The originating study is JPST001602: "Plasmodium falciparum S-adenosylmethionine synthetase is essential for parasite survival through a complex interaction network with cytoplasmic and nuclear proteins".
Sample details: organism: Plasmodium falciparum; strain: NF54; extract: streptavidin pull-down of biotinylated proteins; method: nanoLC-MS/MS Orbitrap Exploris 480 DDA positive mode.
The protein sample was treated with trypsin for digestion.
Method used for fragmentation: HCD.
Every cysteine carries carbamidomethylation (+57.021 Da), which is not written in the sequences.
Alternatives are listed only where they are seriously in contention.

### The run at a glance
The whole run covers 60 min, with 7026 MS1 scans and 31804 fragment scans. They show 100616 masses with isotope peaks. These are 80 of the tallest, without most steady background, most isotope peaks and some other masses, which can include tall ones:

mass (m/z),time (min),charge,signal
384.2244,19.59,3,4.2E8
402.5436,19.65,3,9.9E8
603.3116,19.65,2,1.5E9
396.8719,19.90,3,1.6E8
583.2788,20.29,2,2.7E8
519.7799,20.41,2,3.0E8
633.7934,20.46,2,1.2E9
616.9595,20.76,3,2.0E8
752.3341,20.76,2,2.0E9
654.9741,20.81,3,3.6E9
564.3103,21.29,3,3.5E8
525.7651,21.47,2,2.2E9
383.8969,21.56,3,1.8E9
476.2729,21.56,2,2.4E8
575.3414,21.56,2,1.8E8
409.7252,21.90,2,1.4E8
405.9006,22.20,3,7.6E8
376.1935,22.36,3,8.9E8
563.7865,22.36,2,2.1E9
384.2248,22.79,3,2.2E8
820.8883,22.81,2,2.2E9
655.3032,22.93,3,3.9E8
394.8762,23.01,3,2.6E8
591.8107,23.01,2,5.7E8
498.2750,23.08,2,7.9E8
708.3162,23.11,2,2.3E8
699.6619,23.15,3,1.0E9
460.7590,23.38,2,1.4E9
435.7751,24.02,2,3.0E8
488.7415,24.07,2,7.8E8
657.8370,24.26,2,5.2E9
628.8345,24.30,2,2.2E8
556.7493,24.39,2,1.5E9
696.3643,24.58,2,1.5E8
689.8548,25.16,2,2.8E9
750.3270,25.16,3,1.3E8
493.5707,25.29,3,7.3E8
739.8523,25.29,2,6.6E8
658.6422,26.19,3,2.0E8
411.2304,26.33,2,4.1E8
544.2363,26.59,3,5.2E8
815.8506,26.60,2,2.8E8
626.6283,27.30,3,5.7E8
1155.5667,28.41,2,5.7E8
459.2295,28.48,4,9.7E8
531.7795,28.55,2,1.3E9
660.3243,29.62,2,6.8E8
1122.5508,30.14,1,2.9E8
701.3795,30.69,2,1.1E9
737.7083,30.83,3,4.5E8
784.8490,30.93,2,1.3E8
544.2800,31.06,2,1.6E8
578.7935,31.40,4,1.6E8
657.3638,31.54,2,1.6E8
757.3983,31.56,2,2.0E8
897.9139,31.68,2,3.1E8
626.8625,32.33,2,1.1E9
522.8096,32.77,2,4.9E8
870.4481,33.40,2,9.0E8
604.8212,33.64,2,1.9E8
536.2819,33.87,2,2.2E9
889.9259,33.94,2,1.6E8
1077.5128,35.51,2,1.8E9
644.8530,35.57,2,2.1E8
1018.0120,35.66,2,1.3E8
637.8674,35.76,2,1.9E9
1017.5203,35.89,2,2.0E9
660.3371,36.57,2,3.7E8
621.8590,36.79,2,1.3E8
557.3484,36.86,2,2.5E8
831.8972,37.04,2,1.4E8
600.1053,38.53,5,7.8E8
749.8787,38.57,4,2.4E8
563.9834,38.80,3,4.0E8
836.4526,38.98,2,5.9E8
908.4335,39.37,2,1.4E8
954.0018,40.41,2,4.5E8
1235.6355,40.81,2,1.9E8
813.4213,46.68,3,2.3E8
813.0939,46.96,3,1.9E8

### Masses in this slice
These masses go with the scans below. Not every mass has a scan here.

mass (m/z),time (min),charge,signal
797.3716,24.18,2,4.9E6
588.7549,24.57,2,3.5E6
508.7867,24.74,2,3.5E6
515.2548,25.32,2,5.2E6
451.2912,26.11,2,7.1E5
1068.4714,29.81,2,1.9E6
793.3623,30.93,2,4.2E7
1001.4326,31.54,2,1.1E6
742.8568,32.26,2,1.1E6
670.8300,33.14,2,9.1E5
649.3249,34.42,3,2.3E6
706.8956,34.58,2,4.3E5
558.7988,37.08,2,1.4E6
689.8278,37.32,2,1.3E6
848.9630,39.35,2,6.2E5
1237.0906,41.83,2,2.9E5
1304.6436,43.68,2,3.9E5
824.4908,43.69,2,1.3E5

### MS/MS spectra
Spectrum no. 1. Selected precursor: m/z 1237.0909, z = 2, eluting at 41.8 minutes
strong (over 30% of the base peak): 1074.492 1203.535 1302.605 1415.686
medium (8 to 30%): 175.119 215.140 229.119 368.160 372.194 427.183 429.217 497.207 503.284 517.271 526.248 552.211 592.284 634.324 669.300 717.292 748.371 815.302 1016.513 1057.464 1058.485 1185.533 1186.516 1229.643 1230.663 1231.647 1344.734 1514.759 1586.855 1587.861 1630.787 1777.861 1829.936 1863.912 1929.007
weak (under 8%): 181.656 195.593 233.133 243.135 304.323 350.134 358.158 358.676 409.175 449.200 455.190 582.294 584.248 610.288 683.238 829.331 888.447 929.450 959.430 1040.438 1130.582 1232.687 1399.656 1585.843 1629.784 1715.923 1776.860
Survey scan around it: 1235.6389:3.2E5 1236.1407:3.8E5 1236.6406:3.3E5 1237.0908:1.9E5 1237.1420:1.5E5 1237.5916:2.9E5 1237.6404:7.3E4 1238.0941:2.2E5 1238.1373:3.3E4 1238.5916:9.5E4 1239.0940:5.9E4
Candidate: EIFGYSFDVLVEPNDNMQDIK - 99%
Labelled peaks: 215.140 [a2], 229.119 [internal VE], 243.135 [b2], 350.134 [internal SFD], 368.160 [internal FGY], 372.194 [b3-H2O], 429.217 [b4-H2O], 503.284 [y4], 582.294 [a5], 592.284 [b5-H2O], 610.288 [b5], 634.324 [y5], 748.371 [y6], 1057.464 [y9-NH3], 1058.485 [b9], 1074.492 [y9], 1185.533 [y10-H2O], 1186.516 [y10-NH3], 1203.535 [y10], 1302.605 [y11], 1415.686 [y12], 1514.759 [y13], 1629.784 [y14], 1630.787 [y14 iso1], 1776.860 [y15], 1777.861 [y15 iso1]

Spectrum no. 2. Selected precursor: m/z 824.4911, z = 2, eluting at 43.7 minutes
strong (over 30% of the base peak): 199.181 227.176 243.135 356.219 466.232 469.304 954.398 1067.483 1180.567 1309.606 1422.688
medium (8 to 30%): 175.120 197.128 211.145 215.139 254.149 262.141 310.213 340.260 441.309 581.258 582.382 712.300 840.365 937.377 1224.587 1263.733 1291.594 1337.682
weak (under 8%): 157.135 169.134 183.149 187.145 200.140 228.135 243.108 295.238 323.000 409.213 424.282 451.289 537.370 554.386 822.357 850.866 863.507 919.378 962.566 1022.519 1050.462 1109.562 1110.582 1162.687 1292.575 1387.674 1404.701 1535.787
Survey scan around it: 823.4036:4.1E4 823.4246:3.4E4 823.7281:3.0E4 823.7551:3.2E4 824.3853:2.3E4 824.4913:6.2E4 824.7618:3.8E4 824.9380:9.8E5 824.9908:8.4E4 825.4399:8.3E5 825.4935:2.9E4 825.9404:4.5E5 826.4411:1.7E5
Candidate: unidentified

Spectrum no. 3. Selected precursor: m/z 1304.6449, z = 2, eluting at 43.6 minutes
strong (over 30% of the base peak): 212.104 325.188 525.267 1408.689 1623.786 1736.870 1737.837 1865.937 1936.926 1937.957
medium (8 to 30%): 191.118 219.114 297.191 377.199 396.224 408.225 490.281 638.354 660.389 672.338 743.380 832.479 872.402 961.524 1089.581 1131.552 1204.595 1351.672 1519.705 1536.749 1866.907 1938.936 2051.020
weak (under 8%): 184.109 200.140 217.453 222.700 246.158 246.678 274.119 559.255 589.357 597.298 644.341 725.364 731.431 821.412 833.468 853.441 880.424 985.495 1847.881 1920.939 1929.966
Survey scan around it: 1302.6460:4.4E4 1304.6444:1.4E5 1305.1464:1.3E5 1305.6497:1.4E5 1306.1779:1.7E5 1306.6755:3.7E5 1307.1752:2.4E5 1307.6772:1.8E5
Candidate: FAEPNIAEISQGFDQETAAVIMAR - 99%
Labelled peaks: 184.109 [internal PN-CO], 191.118 [a2], 212.104 [internal PN], 219.114 [b2], 246.158 [y2], 325.188 [internal PNI], 377.199 [y3], 396.224 [internal PNIA], 490.281 [y4], 525.267 [internal PNIAE], 559.255 [b5], 589.357 [y5], 638.354 [internal PNIAEI], 644.341 [a6], 660.389 [y6], 672.338 [b6], 725.364 [b7-H2O], 731.431 [y7], 743.380 [b7], 832.479 [y8], 872.402 [b8], 961.524 [y9], 985.495 [b9], 1089.581 [y10], 1204.595 [y11], 1351.672 [y12], 1408.689 [y13], 1519.705 [b14], 1536.749 [y14], 1623.786 [y15], 1736.870 [y16], 1847.881 [y17-H2O], 1865.937 [y17], 1936.926 [y18]

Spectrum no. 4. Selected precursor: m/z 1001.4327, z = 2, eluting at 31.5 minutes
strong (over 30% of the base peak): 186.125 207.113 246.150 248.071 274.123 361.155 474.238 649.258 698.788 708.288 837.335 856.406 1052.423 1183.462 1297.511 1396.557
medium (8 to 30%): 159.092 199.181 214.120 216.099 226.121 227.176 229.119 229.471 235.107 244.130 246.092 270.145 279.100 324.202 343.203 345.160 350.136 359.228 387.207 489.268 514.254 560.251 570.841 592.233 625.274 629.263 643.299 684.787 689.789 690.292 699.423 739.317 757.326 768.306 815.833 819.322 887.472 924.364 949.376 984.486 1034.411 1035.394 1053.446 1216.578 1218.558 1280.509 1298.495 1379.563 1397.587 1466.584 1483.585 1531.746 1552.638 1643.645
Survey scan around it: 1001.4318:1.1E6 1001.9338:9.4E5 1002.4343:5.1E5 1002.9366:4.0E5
Candidate: SFDKDDESQMNVSCLLN - 99%
Labelled peaks: 186.125 [internal NV-CO], 199.181 [internal LL-CO], 207.113 [a2], 214.120 [internal NV], 216.099 [internal SQ], 227.176 [internal LL], 229.119 [y2-NH3], 235.107 [b2], 244.130 [internal DK], 246.092 [internal MN], 246.150 [y2], 248.071 [internal SC], 274.123 [internal CL], 345.160 [internal MNV], 350.136 [b3], 359.228 [y3], 361.155 [internal SCL], 387.207 [internal CLL], 474.238 [internal SCLL], 592.233 [b10 2+], 649.258 [b11 2+], 689.789 [b12-H2O 2+], 690.292 [b12-H2O 2+ iso1], 698.788 [b12 2+], 708.288 [b6], 819.322 [b7-H2O], 837.335 [b7], 924.364 [b8], 1034.411 [b9-H2O], 1035.394 [b9-NH3], 1052.423 [b9], 1183.462 [b10], 1297.511 [b11], 1379.563 [b12-NH3], 1396.557 [b12], 1466.584 [b13-NH3], 1483.585 [b13], 1643.645 [b14]

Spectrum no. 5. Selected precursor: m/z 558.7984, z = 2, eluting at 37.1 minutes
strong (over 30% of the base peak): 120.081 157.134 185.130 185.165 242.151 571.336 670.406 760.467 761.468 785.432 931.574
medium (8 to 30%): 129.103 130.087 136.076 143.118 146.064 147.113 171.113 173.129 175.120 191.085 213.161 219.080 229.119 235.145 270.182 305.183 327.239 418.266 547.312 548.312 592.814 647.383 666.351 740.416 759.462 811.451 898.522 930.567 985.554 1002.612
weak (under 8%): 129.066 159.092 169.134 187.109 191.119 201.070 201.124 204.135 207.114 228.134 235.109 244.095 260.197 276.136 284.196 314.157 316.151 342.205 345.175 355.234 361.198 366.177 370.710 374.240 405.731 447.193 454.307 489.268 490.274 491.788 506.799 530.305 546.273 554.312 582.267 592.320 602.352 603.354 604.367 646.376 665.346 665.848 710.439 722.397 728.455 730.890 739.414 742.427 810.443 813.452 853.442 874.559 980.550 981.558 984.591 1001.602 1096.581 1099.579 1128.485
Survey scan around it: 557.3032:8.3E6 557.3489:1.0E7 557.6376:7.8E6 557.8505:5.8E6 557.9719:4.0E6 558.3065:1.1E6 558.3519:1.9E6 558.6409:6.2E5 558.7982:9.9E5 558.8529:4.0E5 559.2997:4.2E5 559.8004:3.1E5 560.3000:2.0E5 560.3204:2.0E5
Candidate: MSIDVPLWR - 99%
Labelled peaks: 159.092 [imm(W)], 175.120 [y1], 191.085 [a2], 201.070 [b2-H2O], 219.080 [b2], 314.157 [b3-H2O], 361.198 [y2], 447.193 [b4], 554.312 [y4-NH3], 571.336 [y4], 670.406 [y5], 785.432 [y6], 898.522 [y7], 985.554 [y8]
Probable co-eluting peptide: LAGILVELTGK [z=2] - 147.113 [y1], 185.130 [b2], 204.135 [y2], 242.151 [b3], 305.183 [y3], 355.234 [b4], 418.266 [y4], 547.312 [y5], 646.376 [y6], 759.462 [y7]

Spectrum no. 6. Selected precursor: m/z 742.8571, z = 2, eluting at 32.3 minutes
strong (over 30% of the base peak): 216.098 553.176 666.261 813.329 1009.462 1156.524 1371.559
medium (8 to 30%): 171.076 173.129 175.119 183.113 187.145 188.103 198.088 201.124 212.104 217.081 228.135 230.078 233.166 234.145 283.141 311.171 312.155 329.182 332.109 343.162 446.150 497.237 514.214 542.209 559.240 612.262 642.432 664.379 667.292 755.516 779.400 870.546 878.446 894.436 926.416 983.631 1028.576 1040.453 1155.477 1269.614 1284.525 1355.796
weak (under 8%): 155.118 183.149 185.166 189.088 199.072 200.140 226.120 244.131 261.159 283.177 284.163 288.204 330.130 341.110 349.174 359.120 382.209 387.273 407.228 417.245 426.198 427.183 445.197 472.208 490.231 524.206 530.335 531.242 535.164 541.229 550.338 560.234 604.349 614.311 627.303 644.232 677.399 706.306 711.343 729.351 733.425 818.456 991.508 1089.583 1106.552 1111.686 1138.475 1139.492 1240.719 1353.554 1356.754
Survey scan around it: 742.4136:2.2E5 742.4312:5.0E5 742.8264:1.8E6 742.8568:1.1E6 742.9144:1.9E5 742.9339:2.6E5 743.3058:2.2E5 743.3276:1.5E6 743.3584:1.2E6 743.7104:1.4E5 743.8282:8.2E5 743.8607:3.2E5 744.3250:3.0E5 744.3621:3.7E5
Candidate: NTLFDDDNYVLR - 99%
Labelled peaks: 175.119 [y1], 188.103 [a2], 198.088 [b2-H2O], 199.072 [b2-NH3], 216.098 [b2], 288.204 [y2], 311.171 [b3-H2O], 312.155 [b3-NH3], 329.182 [b3], 387.273 [y3], 550.338 [y4], 664.379 [y5], 706.306 [b6], 779.400 [y6], 894.436 [y7], 1009.462 [y8], 1139.492 [y9-NH3], 1156.524 [y9], 1269.614 [y10]

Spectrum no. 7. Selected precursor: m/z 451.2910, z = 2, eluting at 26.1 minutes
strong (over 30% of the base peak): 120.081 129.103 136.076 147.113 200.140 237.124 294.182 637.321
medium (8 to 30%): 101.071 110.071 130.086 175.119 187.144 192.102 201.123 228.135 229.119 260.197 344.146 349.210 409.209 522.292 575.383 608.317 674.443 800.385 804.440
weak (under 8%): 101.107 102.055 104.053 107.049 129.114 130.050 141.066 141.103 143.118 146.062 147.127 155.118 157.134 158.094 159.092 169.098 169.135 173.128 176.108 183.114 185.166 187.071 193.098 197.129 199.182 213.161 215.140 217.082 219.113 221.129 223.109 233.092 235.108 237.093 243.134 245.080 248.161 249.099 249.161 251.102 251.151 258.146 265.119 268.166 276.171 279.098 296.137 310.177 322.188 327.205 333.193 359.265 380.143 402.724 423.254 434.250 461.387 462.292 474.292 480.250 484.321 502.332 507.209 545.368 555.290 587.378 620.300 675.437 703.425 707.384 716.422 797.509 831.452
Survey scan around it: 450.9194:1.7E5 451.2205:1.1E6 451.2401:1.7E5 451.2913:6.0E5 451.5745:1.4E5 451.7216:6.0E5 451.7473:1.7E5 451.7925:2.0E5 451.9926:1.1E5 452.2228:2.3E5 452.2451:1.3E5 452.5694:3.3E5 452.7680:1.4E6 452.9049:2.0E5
Candidate: NIVIITTK - 99%
Labelled peaks: 101.107 [imm(K)], 129.103 [y1-H2O], 130.086 [y1-NH3], 147.113 [y1], 200.140 [a2], 228.135 [b2], 248.161 [y2], 310.177 [b3-NH3], 327.205 [b3], 349.210 [y3], 423.254 [b4-NH3], 462.292 [y4], 575.383 [y5], 674.443 [y6]
Probable co-eluting peptide: TYDLDFK [z=2] - 265.119 [b2], 294.182 [y2], 409.209 [y3], 522.292 [y4], 637.321 [y5], 800.385 [y6]

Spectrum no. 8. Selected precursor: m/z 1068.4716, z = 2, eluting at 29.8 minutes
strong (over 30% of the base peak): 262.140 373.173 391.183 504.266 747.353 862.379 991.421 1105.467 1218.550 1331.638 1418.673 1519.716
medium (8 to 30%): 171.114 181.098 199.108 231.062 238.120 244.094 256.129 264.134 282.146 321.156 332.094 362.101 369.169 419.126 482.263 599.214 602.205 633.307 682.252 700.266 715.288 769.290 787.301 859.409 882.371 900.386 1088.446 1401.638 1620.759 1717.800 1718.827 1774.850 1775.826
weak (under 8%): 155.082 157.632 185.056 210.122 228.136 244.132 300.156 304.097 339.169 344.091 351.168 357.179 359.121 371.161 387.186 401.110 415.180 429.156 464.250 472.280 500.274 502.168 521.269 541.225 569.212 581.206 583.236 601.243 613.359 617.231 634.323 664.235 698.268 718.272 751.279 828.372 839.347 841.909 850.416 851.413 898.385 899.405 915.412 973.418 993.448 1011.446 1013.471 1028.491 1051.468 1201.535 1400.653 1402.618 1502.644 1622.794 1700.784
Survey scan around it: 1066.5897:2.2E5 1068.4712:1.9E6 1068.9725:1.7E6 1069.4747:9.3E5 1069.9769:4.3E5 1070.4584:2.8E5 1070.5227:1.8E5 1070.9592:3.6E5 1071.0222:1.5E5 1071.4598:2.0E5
Candidate: DDMGPTTSLLNEDNEIEDK - 99%
Labelled peaks: 155.082 [internal GP], 171.114 [internal PT-CO], 181.098 [internal PT-H2O], 199.108 [internal PT], 228.136 [internal LN], 231.062 [b2], 238.120 [internal GPT-H2O], 244.094 [internal NE], 244.132 [y2-H2O], 256.129 [internal GPT], 262.140 [y2], 282.146 [internal PTT-H2O], 300.156 [internal PTT], 304.097 [internal DMG], 339.169 [internal LNE-H2O], 344.091 [b3-H2O], 357.179 [internal LNE], 359.121 [internal NED], 362.101 [b3], 373.173 [y3-H2O], 387.186 [internal PTTS], 391.183 [y3], 401.110 [b4-H2O], 419.126 [b4], 500.274 [internal PTTSL], 504.266 [y4], 599.214 [b6-H2O], 613.359 [internal PTTSLL], 617.231 [b6], 633.307 [y5], 700.266 [b7-H2O], 718.272 [b7], 747.353 [y6], 787.301 [b8-H2O], 859.409 [y15 2+], 862.379 [y7], 900.386 [b9-H2O], 973.418 [y8-H2O], 991.421 [y8], 1013.471 [b10-H2O], 1088.446 [y9-NH3], 1105.467 [y9], 1201.535 [y10-NH3], 1218.550 [y10], 1331.638 [y11], 1400.653 [y12-H2O], 1401.638 [y12-NH3], 1418.673 [y12], 1519.716 [y13], 1620.759 [y14], 1700.784 [y15-NH3], 1717.800 [y15], 1774.850 [y16]

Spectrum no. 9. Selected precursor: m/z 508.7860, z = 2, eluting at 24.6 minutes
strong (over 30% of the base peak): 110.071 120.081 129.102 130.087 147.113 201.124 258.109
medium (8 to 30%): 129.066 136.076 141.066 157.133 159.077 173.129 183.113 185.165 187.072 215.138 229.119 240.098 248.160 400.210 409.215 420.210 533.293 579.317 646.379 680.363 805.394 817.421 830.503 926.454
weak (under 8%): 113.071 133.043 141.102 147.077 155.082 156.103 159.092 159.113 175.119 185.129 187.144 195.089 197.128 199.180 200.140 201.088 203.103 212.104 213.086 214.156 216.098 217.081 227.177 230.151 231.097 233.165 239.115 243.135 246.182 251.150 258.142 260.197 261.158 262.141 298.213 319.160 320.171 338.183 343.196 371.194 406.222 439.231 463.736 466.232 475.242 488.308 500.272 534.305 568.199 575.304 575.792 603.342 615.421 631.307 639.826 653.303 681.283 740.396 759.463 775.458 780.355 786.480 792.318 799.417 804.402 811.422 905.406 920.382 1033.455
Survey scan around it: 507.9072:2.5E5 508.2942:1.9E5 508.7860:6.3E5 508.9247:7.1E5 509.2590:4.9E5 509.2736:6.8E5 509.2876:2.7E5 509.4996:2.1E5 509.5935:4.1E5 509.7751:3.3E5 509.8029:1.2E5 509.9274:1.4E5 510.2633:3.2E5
Candidate: GEAIILGDTK - 99%
Labelled peaks: 129.102 [y1-H2O], 130.087 [y1-NH3], 147.113 [y1], 159.077 [a2], 187.072 [b2], 230.151 [y2-H2O], 240.098 [b3-H2O], 248.160 [y2], 258.109 [b3], 258.142 [y5-H2O 2+], 298.213 [internal AII], 343.196 [a4], 371.194 [b4], 420.210 [y4], 500.272 [precursor-NH3 2+], 533.293 [y5], 646.379 [y6], 759.463 [y7], 830.503 [y8]
Probable co-eluting peptide: SLHTLFGDK [z=2] - 201.124 [b2], 262.141 [y2], 319.160 [y3], 338.183 [b3], 439.231 [b4], 466.232 [y4], 579.317 [y5], 680.363 [y6], 817.421 [y7]

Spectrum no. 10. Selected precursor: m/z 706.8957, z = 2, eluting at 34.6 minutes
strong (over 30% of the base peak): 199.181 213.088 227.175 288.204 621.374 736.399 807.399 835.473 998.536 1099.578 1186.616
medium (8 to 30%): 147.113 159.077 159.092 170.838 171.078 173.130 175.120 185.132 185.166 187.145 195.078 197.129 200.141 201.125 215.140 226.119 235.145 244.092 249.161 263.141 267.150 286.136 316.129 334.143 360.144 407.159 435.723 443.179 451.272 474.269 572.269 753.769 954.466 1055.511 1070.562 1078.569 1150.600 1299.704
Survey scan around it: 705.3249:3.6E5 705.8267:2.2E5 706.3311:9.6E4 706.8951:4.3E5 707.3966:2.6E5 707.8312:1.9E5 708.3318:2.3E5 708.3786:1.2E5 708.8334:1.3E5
Candidate: ILSTYVDGIIYR - 99%
Labelled peaks: 173.130 [internal LS-CO], 175.120 [y1], 199.181 [a2], 201.125 [internal LS], 227.175 [b2], 235.145 [internal YV-CO], 263.141 [internal YV], 451.272 [y3], 621.374 [y5], 736.399 [y6], 835.473 [y7], 998.536 [y8], 1099.578 [y9], 1186.616 [y10], 1299.704 [y11]

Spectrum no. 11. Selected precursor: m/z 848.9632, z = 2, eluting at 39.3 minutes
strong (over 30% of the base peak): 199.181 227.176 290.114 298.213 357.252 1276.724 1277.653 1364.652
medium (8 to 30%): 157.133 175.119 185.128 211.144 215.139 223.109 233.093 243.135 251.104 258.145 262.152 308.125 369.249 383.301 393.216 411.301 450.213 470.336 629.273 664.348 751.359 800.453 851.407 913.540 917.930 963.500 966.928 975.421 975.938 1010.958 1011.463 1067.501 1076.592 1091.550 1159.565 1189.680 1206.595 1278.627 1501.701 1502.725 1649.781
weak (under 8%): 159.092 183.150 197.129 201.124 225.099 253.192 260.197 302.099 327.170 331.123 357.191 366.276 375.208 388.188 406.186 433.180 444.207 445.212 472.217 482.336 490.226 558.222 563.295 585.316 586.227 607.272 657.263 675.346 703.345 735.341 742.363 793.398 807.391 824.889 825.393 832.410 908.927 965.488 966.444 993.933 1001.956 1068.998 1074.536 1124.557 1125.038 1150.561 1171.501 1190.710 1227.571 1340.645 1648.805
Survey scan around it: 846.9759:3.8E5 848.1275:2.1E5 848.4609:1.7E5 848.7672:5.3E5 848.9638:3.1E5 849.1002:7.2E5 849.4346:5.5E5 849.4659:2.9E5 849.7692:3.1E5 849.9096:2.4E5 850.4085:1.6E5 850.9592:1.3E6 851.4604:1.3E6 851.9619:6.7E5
Candidate: YSGISLYISNELPLK - 99%
Labelled peaks: 223.109 [a2], 233.093 [b2-H2O], 251.104 [b2], 260.197 [y2], 290.114 [b3-H2O], 308.125 [b3], 357.252 [y3], 470.336 [y4], 490.226 [b5-H2O], 800.453 [y7], 913.540 [y8], 1076.592 [y9], 1189.680 [y10], 1276.724 [y11]
Probable co-eluting peptide: LIALLANGEFHSGEQLGETLGMSR [z=3] - 175.119 [y1], 227.176 [b2], 262.152 [y2], 298.213 [b3], 411.301 [b4], 450.213 [y4], 563.295 [y5], 664.348 [y6], 963.500 [y9], 1091.550 [y10], 1364.652 [y13]

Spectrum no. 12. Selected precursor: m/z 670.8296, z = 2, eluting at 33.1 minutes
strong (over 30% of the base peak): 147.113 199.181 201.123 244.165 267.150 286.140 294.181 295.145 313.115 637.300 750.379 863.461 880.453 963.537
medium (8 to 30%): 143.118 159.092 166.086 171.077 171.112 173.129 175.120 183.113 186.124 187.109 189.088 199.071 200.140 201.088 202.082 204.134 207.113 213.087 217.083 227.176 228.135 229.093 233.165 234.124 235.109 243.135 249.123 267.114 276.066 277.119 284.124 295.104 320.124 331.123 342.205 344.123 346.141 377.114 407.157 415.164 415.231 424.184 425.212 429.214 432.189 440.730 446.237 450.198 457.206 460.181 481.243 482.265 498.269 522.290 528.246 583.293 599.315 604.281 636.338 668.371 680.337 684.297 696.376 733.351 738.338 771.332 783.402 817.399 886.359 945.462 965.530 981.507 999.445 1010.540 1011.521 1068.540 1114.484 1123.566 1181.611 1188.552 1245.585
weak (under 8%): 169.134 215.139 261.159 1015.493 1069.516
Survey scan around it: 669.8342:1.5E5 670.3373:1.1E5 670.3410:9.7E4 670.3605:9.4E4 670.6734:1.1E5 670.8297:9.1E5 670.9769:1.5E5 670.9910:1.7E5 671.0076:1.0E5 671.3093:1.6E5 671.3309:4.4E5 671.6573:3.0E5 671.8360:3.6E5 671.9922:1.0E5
Candidate: ESNFLNNDIFK - 99%
Labelled peaks: 147.113 [y1], 189.088 [a2], 199.071 [b2-H2O], 217.083 [b2], 294.181 [y2], 313.115 [b3-H2O], 331.123 [b3], 460.181 [b4-H2O], 522.290 [y4], 636.338 [y5], 733.351 [y6-NH3], 750.379 [y6], 863.461 [y7], 1010.540 [y8]
Probable co-eluting peptide: LGDVGMAELCPGLLHPSSR [z=3] - 171.112 [b2], 175.120 [y1], 286.140 [b3], 446.237 [y4], 583.293 [y5], 696.376 [y6], 963.537 [y9], 1123.566 [y10]

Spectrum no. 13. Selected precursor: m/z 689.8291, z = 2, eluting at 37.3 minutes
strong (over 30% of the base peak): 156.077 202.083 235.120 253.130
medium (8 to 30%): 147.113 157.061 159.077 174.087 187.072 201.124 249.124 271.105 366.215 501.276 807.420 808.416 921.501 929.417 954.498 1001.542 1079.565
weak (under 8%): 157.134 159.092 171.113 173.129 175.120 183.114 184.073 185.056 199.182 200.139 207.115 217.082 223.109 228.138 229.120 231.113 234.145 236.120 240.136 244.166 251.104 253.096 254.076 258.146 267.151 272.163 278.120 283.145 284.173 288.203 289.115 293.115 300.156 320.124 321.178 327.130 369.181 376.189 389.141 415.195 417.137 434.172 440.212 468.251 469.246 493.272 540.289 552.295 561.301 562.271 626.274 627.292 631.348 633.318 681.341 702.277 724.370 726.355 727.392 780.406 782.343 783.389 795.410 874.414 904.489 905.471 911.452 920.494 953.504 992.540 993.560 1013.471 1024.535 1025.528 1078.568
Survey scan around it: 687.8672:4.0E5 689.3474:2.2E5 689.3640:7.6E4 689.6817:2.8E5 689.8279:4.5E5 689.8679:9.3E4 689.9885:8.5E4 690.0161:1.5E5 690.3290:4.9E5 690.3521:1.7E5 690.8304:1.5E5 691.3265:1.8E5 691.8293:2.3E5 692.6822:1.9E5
Candidate: NSSYFVEWIPH - 99%
Labelled peaks: 156.077 [y1], 159.092 [imm(W)], 174.087 [a2], 184.073 [b2-H2O], 185.056 [b2-NH3], 202.083 [b2], 235.120 [y2-H2O], 253.130 [y2], 271.105 [b3-H2O], 289.115 [b3], 366.215 [y3], 376.189 [internal FVE], 434.172 [b4-H2O], 552.295 [y4], 562.271 [internal FVEW], 681.341 [y5], 780.406 [y6]

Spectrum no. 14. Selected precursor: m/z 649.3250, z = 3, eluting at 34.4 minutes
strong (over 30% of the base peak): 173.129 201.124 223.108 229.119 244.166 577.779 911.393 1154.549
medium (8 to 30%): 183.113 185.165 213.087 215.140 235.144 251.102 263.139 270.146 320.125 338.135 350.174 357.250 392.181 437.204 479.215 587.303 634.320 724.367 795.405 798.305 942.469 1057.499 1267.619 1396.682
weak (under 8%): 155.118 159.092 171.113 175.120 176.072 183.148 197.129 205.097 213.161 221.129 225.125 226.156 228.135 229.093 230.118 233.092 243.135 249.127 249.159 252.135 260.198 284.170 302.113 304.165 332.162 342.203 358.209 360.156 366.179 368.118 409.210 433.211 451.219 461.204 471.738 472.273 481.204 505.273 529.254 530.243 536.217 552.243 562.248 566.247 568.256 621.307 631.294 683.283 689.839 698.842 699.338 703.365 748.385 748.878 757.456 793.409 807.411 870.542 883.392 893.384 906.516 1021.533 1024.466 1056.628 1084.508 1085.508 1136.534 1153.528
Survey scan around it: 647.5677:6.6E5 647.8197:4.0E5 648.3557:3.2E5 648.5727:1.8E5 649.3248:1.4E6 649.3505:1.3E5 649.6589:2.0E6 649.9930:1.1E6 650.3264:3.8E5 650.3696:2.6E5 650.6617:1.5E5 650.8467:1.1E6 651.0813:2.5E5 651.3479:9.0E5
Candidate: ISSYVELPDFAHDDLPK - 99%
Labelled peaks: 173.129 [a2], 183.113 [b2-H2O], 201.124 [b2], 213.087 [internal PD], 215.140 [internal EL-CO], 223.108 [internal SY-CO], 225.125 [internal EL-H2O], 226.156 [y2-H2O], 229.119 [internal VE], 233.092 [internal SY-H2O], 235.144 [internal YV-CO], 243.135 [internal EL], 244.166 [y2], 251.102 [internal SY], 263.139 [internal YV], 270.146 [b3-H2O], 320.125 [internal SSY-H2O], 332.162 [internal SYV-H2O], 338.135 [internal SSY], 342.203 [internal VEL], 350.174 [internal SYV], 357.250 [y3], 360.156 [internal PDF], 368.118 [internal HDD], 392.181 [internal YVE], 433.211 [b4-H2O], 437.204 [internal SSYV], 451.219 [b4], 471.738 [y8 2+], 472.273 [y4], 479.215 [internal SYVE], 481.204 [internal HDDL], 529.254 [y9 2+], 568.256 [internal PDFAH], 577.779 [y10 2+], 587.303 [y5], 634.320 [y11 2+], 683.283 [internal PDFAHD], 689.839 [y12-H2O 2+], 698.842 [y12 2+], 699.338 [y12 2+ iso1], 724.367 [y6], 795.405 [y7], 942.469 [y8], 1057.499 [y9], 1136.534 [y10-H2O], 1154.549 [y10], 1396.682 [y12]

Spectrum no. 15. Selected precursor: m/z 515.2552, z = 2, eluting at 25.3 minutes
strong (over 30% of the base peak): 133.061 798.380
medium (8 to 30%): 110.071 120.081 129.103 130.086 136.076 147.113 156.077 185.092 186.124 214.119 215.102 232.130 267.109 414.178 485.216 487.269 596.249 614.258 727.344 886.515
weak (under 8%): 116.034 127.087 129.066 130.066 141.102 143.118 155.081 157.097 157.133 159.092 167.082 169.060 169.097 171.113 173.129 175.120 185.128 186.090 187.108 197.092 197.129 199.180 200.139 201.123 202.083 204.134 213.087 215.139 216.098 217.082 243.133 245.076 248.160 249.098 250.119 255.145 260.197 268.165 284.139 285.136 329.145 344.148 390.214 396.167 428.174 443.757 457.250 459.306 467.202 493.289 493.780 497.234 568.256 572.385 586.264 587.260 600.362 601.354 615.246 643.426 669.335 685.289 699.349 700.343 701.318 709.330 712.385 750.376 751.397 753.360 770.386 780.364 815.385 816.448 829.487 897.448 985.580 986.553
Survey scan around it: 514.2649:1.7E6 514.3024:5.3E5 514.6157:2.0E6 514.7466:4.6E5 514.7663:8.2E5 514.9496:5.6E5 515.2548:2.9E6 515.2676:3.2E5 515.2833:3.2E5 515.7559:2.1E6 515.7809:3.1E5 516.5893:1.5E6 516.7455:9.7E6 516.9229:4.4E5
Candidate: EHFAELAVN - 99%
Labelled peaks: 110.071 [imm(H)], 116.034 [y1-NH3], 120.081 [imm(F)], 133.061 [y1], 143.118 [internal AV-CO], 157.133 [internal LA-CO], 171.113 [internal AV], 185.128 [internal LA], 214.119 [y2-H2O], 215.102 [y2-NH3], 215.139 [internal EL-CO], 232.130 [y2], 243.133 [internal EL], 249.098 [b2-H2O], 267.109 [b2], 285.136 [internal HF], 396.167 [b3-H2O], 414.178 [b3], 467.202 [b4-H2O], 485.216 [b4], 586.264 [a5], 596.249 [b5-H2O], 614.258 [b5], 699.349 [a6], 709.330 [b6-H2O], 727.344 [b6], 770.386 [a7], 780.364 [b7-H2O], 798.380 [b7], 897.448 [b8]

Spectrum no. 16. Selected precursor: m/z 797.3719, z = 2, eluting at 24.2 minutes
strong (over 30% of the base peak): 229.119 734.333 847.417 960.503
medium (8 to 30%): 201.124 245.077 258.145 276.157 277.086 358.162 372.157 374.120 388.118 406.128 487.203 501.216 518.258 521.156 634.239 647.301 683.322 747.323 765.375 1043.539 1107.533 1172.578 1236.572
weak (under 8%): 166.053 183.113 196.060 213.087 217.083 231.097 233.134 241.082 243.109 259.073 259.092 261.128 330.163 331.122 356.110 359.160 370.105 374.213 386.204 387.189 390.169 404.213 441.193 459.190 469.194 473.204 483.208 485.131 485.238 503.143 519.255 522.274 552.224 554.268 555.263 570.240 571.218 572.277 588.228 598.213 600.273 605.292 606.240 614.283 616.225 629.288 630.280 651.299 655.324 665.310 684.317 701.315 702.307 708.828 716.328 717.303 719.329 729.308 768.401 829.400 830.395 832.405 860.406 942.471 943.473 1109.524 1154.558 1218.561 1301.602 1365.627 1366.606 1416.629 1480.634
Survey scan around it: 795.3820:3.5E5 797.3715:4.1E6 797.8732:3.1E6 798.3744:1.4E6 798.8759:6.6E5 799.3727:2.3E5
Candidate: LDEEM(ox)LLSENQEK - 99%
Labelled peaks: 201.124 [a2], 217.083 [internal SE], 229.119 [b2], 231.097 [internal EE-CO], 233.134 [internal M(ox)L-CO], 241.082 [internal EE-H2O], 243.109 [internal NQ], 245.077 [internal DE], 258.145 [y2-H2O], 259.073 [internal EM(ox)-H2O], 259.092 [internal EE], 261.128 [internal M(ox)L], 276.157 [y2], 277.086 [internal EM(ox)], 330.163 [a3], 331.122 [internal SEN], 356.110 [internal DEE-H2O], 358.162 [b3], 359.160 [y6-NH3 2+], 372.157 [internal EM(ox)L-H2O], 374.120 [internal DEE], 374.213 [internal M(ox)LL], 386.204 [y3-H2O], 387.189 [y3-NH3], 388.118 [internal EEM(ox)-H2O], 390.169 [internal EM(ox)L], 404.213 [y3], 406.128 [internal EEM(ox)], 469.194 [b4-H2O], 487.203 [b4], 518.258 [y4], 521.156 [internal DEEM(ox)], 522.274 [y9-CH4SO 2+], 554.268 [y9 2+], 570.240 [b5-CH4SO], 616.225 [b5-H2O], 629.288 [y5-H2O], 630.280 [y5-NH3], 634.239 [b5], 647.301 [y5], 683.322 [y11 2+], 716.328 [y6-H2O], 717.303 [y6-NH3], 719.329 [a6], 729.308 [b6-H2O], 734.333 [y6], 747.323 [b6], 765.375 [precursor-CH4SO 2+], 829.400 [y7-H2O], 830.395 [y7-NH3], 847.417 [y7], 860.406 [b7], 943.473 [y8-NH3], 960.503 [y8], 1043.539 [y9-CH4SO], 1107.533 [y9], 1172.578 [y10-CH4SO], 1218.561 [y10-H2O], 1236.572 [y10], 1365.627 [y11], 1480.634 [y12]

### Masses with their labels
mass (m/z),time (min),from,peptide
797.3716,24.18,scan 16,LDEEM(ox)LLSENQEK
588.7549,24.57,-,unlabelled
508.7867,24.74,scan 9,GEAIILGDTK
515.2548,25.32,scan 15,EHFAELAVN
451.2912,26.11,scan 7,NIVIITTK
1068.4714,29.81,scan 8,DDMGPTTSLLNEDNEIEDK
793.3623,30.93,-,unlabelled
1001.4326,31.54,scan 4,SFDKDDESQMNVSCLLN
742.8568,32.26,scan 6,NTLFDDDNYVLR
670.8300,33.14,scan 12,ESNFLNNDIFK
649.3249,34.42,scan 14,ISSYVELPDFAHDDLPK
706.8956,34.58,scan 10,ILSTYVDGIIYR
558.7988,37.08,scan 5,MSIDVPLWR
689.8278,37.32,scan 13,NSSYFVEWIPH
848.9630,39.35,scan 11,YSGISLYISNELPLK
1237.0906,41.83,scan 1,EIFGYSFDVLVEPNDNMQDIK
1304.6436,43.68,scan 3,FAEPNIAEISQGFDQETAAVIMAR
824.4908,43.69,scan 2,unlabelled